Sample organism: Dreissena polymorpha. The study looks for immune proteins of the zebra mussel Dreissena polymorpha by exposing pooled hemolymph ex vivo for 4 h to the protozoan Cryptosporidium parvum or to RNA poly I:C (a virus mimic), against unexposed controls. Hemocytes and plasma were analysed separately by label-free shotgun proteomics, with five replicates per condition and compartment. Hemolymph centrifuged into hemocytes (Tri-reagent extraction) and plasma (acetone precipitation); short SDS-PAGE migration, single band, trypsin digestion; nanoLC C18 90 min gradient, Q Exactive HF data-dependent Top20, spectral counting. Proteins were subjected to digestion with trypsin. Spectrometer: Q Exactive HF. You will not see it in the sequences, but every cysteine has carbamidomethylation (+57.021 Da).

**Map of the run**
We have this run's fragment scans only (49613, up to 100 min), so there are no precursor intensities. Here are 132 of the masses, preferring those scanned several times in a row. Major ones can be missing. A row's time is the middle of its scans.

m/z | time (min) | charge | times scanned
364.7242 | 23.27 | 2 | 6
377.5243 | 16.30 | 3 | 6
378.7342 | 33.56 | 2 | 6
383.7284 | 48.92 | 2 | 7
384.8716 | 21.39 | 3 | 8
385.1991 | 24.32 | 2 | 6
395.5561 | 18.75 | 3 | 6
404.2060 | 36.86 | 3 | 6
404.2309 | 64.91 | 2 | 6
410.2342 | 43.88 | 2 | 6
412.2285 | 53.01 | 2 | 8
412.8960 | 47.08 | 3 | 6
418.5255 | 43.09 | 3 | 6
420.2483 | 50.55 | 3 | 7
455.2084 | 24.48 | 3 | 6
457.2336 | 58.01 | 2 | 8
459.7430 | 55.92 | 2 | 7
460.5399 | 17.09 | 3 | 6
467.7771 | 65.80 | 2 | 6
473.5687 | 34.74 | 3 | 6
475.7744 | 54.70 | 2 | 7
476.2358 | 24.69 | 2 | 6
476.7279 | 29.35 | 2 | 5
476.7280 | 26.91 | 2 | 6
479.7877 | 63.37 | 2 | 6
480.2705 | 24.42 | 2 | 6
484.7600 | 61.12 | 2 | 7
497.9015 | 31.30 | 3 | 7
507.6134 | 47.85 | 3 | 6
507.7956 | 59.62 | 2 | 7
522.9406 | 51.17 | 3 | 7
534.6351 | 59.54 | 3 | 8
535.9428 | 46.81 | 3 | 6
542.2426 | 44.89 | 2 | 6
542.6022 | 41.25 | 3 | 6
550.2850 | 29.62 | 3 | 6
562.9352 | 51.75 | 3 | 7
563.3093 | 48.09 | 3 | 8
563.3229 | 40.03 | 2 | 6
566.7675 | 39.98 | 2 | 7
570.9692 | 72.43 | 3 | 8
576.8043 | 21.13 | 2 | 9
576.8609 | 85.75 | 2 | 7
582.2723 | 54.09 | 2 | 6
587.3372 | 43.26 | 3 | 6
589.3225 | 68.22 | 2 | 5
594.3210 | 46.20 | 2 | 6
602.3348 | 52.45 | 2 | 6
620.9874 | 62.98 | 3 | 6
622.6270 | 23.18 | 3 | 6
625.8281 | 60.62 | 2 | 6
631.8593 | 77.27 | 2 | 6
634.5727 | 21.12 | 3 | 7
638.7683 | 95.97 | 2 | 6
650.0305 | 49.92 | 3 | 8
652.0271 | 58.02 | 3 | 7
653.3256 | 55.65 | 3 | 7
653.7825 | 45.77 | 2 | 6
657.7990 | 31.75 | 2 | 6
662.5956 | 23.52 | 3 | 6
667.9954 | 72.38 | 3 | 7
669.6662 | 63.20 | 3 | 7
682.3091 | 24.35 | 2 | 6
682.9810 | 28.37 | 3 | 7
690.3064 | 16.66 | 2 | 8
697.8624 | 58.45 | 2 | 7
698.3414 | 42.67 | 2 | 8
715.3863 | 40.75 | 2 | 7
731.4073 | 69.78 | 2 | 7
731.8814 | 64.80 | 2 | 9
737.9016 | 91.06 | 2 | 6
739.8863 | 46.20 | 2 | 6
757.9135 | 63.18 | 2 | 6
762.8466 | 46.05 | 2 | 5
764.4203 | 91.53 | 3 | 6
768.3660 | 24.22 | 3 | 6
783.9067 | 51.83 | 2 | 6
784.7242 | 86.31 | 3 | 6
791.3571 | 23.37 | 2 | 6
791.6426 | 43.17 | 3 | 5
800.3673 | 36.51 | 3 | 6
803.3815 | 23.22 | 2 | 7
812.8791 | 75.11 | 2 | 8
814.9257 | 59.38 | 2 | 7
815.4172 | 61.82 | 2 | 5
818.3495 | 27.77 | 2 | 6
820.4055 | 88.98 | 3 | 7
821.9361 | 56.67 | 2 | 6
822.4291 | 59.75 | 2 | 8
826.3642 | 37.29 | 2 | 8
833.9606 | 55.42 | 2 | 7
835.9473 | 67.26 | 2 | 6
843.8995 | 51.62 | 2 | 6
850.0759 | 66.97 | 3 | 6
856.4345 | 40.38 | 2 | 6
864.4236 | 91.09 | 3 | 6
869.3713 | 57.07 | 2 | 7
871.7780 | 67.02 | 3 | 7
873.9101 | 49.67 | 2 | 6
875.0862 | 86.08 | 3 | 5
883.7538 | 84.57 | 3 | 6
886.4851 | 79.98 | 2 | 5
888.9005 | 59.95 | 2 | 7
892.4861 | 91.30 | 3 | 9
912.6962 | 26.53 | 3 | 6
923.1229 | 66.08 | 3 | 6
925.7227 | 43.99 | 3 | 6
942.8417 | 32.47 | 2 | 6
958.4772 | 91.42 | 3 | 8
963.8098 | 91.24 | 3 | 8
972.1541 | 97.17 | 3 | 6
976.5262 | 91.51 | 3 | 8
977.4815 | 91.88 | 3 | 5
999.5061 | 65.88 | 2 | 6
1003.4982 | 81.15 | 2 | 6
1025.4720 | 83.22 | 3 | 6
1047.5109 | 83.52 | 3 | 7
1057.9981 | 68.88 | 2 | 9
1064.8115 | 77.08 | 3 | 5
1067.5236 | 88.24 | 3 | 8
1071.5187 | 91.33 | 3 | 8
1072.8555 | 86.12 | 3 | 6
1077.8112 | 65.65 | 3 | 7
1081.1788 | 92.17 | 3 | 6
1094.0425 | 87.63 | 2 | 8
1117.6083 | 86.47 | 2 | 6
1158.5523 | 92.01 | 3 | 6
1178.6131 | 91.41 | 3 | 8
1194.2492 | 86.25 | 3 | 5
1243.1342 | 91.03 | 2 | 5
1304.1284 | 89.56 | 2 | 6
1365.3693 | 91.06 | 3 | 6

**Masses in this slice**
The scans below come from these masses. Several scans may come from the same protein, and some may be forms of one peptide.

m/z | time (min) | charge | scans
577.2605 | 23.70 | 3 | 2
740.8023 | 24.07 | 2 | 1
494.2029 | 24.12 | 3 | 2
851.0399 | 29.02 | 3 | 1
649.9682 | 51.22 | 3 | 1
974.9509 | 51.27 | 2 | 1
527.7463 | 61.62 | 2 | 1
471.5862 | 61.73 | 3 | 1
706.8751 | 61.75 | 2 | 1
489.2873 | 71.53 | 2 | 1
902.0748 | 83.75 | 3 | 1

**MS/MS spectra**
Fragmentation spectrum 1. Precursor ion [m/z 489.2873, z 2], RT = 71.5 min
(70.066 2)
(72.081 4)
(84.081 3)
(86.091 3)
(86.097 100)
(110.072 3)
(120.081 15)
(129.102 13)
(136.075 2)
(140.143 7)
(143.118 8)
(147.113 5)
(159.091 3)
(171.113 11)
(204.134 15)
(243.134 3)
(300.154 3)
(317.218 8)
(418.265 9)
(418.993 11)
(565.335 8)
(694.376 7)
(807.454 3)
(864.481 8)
Top candidate: LGLEFTIGK (prob. 99%)
Identified fragments:
147.113  y1
204.134  y2
317.218  y3
418.265  y4
565.335  y5
694.376  y6
807.454  y7
864.481  y8
171.113  b2
129.102  y1-18
143.118  a2
243.134  int LE
300.154  int GLE
84.081  K-17 immonium
86.097  L/I immonium
120.081  F immonium

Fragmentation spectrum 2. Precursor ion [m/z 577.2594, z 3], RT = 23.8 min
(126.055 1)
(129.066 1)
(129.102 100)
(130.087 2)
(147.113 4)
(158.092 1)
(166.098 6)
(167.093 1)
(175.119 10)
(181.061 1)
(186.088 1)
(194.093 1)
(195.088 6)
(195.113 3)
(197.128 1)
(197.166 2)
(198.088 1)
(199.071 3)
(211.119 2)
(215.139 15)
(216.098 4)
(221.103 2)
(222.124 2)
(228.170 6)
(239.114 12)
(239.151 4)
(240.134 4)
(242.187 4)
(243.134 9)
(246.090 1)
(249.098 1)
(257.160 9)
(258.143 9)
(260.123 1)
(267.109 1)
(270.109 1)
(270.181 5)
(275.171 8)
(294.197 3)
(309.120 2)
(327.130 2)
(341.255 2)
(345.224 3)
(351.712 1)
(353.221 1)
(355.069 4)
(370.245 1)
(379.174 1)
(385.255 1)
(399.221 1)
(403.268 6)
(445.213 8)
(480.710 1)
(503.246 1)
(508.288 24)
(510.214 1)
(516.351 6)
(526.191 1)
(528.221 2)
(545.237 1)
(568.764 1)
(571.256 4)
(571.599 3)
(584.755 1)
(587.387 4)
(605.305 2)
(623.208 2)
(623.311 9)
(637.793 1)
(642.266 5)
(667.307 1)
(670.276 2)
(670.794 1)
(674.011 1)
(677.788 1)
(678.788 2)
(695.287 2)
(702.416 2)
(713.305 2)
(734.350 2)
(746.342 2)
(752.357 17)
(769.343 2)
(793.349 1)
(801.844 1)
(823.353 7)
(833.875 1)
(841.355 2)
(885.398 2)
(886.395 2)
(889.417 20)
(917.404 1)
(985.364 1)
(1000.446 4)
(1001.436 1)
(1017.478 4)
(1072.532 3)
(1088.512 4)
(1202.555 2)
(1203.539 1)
Top candidate: HTGTMNAQHEDYGIR (prob. 99%)
Identified fragments:
175.119  y1
345.224  y3
508.288  y4
623.311  y5
752.357  y6
889.417  y7
445.213  y7^2
1017.478  y8
1088.512  y9
1202.555  y10
667.307  y11^2
746.342  y13^2
239.114  b2
528.221  b5
642.266  b6
713.305  b7
841.355  b8
158.092  y1-17
605.305  y5-18
734.350  y6-18
1000.446  y8-17
221.103  b2-18
379.174  b4-18
510.214  b5-18
695.287  b7-18
823.353  b8-18
480.710  b9-18^2
545.237  b10-18^2
211.119  a2
571.256  precursor-18^3
260.123  int TGT

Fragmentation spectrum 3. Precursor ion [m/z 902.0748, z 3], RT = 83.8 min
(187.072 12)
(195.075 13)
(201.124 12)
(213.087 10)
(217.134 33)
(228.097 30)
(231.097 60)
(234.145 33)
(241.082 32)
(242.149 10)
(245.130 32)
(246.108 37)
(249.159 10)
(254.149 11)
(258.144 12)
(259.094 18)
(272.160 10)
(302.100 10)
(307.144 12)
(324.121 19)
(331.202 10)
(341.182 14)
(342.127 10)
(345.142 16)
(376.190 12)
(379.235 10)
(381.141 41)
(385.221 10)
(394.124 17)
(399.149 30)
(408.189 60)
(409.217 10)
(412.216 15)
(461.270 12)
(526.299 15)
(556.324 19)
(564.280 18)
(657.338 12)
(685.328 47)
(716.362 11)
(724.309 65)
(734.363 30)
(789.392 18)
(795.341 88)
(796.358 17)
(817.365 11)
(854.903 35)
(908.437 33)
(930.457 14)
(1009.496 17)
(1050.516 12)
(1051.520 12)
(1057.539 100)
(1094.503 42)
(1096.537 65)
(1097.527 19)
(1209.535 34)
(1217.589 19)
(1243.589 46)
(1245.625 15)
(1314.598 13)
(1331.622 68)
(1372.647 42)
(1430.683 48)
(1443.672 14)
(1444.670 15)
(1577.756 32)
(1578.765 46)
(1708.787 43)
Top candidate: no reliable match

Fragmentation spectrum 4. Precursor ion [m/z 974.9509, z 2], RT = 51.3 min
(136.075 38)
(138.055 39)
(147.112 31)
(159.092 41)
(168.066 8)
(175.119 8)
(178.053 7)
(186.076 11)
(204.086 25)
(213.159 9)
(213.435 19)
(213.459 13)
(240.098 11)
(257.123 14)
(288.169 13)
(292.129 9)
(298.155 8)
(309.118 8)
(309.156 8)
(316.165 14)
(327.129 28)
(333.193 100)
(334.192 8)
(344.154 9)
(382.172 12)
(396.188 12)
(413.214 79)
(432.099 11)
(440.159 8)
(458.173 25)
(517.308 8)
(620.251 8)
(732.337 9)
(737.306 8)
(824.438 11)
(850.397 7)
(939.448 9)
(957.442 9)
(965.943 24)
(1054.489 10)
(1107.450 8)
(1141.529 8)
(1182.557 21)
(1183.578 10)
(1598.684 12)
Top candidate: QQSMYQKDDGSYAIWK with an M+1 precursor (prob. 99%)
Identified fragments:
147.112  y1
333.193  y2
517.308  y4
824.438  y7
939.448  y8
1054.489  y9
1182.557  y10
257.123  b2
344.154  b3
240.098  b2-17
327.129  b3-17
458.173  b4-17
620.251  b5-18
1107.450  b9-17
1598.684  b14-17
316.165  a3
965.943  precursor-17^2
292.129  int YQ
136.075  Y immonium
159.092  W immonium

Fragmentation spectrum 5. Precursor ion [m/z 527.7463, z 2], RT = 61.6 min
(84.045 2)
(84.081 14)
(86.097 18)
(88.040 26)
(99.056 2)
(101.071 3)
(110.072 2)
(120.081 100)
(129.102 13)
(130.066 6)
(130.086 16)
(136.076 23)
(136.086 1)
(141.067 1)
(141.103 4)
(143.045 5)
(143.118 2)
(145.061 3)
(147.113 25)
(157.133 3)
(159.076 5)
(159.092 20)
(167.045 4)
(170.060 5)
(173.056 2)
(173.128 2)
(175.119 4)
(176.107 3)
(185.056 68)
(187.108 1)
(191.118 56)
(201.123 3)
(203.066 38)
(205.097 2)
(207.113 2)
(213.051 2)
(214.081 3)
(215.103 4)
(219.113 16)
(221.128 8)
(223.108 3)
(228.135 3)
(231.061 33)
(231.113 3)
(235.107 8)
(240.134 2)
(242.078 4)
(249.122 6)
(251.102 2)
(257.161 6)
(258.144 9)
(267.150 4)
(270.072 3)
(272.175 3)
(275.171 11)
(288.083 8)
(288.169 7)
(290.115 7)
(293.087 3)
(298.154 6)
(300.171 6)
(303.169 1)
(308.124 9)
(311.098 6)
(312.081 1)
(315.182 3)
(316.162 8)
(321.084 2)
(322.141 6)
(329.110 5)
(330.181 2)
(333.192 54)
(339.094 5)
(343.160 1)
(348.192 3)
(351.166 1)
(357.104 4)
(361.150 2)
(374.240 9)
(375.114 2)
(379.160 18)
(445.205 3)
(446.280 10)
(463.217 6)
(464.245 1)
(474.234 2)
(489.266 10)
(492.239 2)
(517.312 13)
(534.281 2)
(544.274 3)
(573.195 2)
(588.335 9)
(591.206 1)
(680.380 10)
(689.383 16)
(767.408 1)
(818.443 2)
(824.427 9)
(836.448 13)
Top candidate: DDGSYAIWK (prob. 99%)
Identified fragments:
147.113  y1
333.192  y2
446.280  y3
517.312  y4
680.380  y5
767.408  y6
824.427  y7
231.061  b2
288.083  b3
375.114  b4
129.102  y1-18
130.086  y1-17
315.182  y2-18
316.162  y2-17
213.051  b2-18
270.072  b3-18
357.104  b4-18
591.206  b6-18
88.040  a1
203.066  a2
290.115  int GSY-18
308.124  int GSY
322.141  int SYA
348.192  int YAI
379.160  int GSYA
84.081  K-17 immonium
86.097  L/I immonium
136.076  Y immonium
159.092  W immonium

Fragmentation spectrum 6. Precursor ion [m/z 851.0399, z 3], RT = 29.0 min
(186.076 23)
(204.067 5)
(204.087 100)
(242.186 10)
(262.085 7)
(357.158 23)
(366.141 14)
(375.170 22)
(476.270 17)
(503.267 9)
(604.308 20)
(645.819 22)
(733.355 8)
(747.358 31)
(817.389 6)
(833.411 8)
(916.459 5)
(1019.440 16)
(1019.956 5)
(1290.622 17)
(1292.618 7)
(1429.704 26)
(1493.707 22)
Top candidate: no peptide assigned

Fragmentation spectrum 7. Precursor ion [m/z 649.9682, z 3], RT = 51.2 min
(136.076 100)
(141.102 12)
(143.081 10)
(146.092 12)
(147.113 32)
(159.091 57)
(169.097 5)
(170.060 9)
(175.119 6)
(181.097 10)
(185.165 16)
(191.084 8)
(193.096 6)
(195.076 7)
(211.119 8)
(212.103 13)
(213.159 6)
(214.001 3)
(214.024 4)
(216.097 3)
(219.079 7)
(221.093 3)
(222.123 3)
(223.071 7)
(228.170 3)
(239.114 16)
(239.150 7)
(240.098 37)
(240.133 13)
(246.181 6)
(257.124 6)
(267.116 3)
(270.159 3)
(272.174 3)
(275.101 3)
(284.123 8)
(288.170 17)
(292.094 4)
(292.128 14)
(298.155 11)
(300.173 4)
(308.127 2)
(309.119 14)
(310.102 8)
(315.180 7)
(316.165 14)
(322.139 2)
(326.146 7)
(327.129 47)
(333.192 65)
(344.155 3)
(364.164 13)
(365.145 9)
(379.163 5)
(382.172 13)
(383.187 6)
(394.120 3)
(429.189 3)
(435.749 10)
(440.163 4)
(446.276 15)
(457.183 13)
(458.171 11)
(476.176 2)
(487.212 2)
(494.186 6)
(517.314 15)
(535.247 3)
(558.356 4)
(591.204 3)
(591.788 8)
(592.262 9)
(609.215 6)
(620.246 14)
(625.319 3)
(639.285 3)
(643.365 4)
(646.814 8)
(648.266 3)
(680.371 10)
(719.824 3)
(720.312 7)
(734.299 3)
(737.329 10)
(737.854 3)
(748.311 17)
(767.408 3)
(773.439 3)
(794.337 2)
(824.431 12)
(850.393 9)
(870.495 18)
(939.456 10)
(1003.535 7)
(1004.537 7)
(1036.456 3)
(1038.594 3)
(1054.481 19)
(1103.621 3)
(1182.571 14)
Compared with scan 5, this peptide measures about 893.40 Da heavier. The peaks in common include that scan's y1, y2, y3, y4, y5, y6 and y7.
Top candidate: QQSMYQKDDGSYAIWK (prob. 99%)
Identified fragments:
147.113  y1
333.192  y2
446.276  y3
517.314  y4
680.371  y5
767.408  y6
824.431  y7
939.456  y8
1054.481  y9
1182.571  y10
591.788  y10^2
257.124  b2
344.155  b3
315.180  y2-18
646.814  y11-18^2
239.114  b2-18
240.098  b2-17
326.146  b3-18
327.129  b3-17
457.183  b4-18
458.171  b4-17
620.246  b5-18
748.311  b6-18
316.165  a3
191.084  int SM-28
216.097  int QS
219.079  int SM
272.174  int IW-28
292.128  int YQ
300.173  int IW
322.139  int SYA
379.163  int GSYA
487.212  int QKDD
535.247  int YQKD
136.076  Y immonium
159.091  W immonium

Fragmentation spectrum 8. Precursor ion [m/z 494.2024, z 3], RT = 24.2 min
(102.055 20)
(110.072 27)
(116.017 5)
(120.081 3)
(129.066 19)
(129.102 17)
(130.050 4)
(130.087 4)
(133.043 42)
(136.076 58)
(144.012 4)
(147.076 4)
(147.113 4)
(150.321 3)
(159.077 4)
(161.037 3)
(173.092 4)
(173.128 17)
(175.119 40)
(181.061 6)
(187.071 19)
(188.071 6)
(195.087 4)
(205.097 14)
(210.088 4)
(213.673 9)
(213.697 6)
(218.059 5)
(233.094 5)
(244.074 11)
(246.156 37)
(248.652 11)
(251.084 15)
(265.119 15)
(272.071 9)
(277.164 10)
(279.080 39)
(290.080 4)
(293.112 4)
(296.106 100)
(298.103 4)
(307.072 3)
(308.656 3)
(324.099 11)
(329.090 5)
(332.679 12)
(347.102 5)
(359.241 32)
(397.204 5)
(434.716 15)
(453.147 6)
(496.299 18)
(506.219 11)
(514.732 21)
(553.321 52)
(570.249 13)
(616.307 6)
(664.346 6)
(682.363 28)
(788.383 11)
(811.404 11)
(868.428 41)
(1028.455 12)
Top candidate: CYECGEEGHLAR (prob. 99%)
Identified fragments:
175.119  y1
246.156  y2
359.241  y3
496.299  y4
248.652  y4^2
553.321  y5
277.164  y5^2
682.363  y6
811.404  y7
868.428  y8
434.716  y8^2
1028.455  y9
514.732  y9^2
324.099  b2
453.147  b3
664.346  y6-18
332.679  y6-18^2
397.204  y7-18^2
506.219  y9-17^2
570.249  y10-18^2
133.043  a1
296.106  a2
159.077  int GE-28
187.071  int GE
195.087  int GH
218.059  int CG
265.119  int YE-28
272.071  int EC-18
290.080  int EC
293.112  int YE
329.090  int ECG-18
347.102  int ECG
102.055  E immonium
110.072  H immonium
136.076  Y immonium

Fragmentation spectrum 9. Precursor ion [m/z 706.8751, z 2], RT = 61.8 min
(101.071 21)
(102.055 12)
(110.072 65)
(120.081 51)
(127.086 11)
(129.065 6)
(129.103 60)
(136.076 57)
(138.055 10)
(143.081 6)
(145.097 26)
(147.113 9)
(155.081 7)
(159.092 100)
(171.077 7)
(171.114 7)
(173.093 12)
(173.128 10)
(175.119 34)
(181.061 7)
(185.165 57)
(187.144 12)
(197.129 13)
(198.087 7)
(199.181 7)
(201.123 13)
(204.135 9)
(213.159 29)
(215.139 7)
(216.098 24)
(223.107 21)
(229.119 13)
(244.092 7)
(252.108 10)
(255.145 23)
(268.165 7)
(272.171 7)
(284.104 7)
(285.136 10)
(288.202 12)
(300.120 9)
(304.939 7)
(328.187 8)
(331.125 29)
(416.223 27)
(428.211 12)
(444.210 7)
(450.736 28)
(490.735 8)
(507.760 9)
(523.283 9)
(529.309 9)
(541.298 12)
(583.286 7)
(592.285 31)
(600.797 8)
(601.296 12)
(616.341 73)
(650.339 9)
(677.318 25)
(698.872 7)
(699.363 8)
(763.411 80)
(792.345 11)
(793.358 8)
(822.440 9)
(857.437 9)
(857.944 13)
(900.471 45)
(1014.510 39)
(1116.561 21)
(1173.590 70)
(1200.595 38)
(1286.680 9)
Top candidate: LVWNHFSLGSPR (prob. 99%)
Identified fragments:
175.119  y1
272.171  y2
416.223  y4
529.309  y5
616.341  y6
763.411  y7
900.471  y8
450.736  y8^2
1014.510  y9
507.760  y9^2
1200.595  y10
600.797  y10^2
213.159  b2
650.339  b5
255.145  y2-17
592.285  y10-17^2
185.165  a2
171.114  int LG
173.128  int SL-28
201.123  int SL
252.108  int NH
285.136  int HF
110.072  H immonium
120.081  F immonium
159.092  W immonium
601.296  y10^2 iso1

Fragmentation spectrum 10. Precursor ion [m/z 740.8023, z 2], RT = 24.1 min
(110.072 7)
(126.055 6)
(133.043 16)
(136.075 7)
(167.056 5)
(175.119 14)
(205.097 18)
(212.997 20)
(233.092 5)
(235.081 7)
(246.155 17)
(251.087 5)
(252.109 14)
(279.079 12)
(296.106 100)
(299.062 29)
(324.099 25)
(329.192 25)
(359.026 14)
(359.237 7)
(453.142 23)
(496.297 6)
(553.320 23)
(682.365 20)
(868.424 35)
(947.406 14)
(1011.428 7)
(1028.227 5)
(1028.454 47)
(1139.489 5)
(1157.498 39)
The same neutral mass as scan 8, in a different charge state and at about the same time. Recurring here: scan 8's y1, y2, y3, y4, y5, y6, y8 and y9.
Top candidate: CYECGEEGHLAR (prob. 99%)
Identified fragments:
175.119  y1
246.155  y2
359.237  y3
496.297  y4
553.320  y5
682.365  y6
868.424  y8
1028.454  y9
1157.498  y10
324.099  b2
453.142  b3
1011.428  y9-17
1139.489  y10-18
133.043  a1
296.106  a2
110.072  H immonium
136.075  Y immonium

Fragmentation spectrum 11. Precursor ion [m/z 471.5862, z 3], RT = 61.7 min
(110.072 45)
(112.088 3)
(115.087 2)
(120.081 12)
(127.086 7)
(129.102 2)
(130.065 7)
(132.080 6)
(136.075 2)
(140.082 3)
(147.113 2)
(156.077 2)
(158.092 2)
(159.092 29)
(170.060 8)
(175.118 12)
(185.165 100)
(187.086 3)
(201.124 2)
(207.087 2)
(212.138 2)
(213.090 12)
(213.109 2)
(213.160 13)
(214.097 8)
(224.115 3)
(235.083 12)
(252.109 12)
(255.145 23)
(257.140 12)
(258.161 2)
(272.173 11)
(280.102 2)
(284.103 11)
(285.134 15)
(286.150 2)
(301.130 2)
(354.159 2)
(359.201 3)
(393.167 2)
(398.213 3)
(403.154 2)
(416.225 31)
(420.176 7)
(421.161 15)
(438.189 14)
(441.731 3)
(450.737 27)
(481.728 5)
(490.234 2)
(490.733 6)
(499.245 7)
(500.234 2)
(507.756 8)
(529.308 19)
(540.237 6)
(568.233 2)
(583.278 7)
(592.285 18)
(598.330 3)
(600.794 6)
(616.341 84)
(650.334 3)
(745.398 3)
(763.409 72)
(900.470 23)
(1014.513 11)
Same neutral mass as scan 9, in a different charge state and at about the same time. The peaks in common include that scan's y5, y6, y7, y8, y8^2, y9, y9^2 and y10^2.
Top candidate: LVWNHFSLGSPR (prob. 99%)
Identified fragments:
175.118  y1
272.173  y2
359.201  y3
416.225  y4
529.308  y5
616.341  y6
763.409  y7
900.470  y8
450.737  y8^2
1014.513  y9
507.756  y9^2
600.794  y10^2
213.160  b2
650.334  b5
158.092  y1-17
255.145  y2-17
398.213  y4-18
598.330  y6-18
745.398  y7-18
441.731  y8-18^2
499.245  y9-17^2
592.285  y10-17^2
185.165  a2
201.124  int SL
224.115  int NH-28
252.109  int NH
257.140  int HF-28
285.134  int HF
301.130  int WN
438.189  int WNH
110.072  H immonium
112.088  R-17 immonium
120.081  F immonium
159.092  W immonium

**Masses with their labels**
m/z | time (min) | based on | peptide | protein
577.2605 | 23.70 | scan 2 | HTGTMNAQHEDYGIR | Complement component C3 (A0A9D4H4B5)
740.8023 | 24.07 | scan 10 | CYECGEEGHLAR | CCHC-type domain-containing protein (A0A9D4RP81)
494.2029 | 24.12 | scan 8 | CYECGEEGHLAR | CCHC-type domain-containing protein (A0A9D4RP81)
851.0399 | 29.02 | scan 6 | unknown | -
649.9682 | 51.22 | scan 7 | QQSMYQKDDGSYAIWK | Complement component C3 (A0A9D4H4B5)
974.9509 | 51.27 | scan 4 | QQSMYQKDDGSYAIWK with an M+1 precursor | Complement component C3 (A0A9D4H4B5)
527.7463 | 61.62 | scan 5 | DDGSYAIWK | Complement component C3 (A0A9D4H4B5)
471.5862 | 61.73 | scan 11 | LVWNHFSLGSPR | Fibrinogen C-terminal domain-containing protein (A0A9D4H9W5)
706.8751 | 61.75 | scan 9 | LVWNHFSLGSPR | Fibrinogen C-terminal domain-containing protein (A0A9D4H9W5)
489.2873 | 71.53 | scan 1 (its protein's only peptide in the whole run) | LGLEFTIGK | ATP citrate synthase (A0A9D4CAR3) (rests on one peptide)
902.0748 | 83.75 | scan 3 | unknown | -

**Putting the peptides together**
- Scans 2, 4, 5 and 7: 3 peptides of Complement component C3 (DPMN_128616, A0A9D4H4B5). These scans cover residues 1039-1053 and 1062-1077 of its 1083 residues.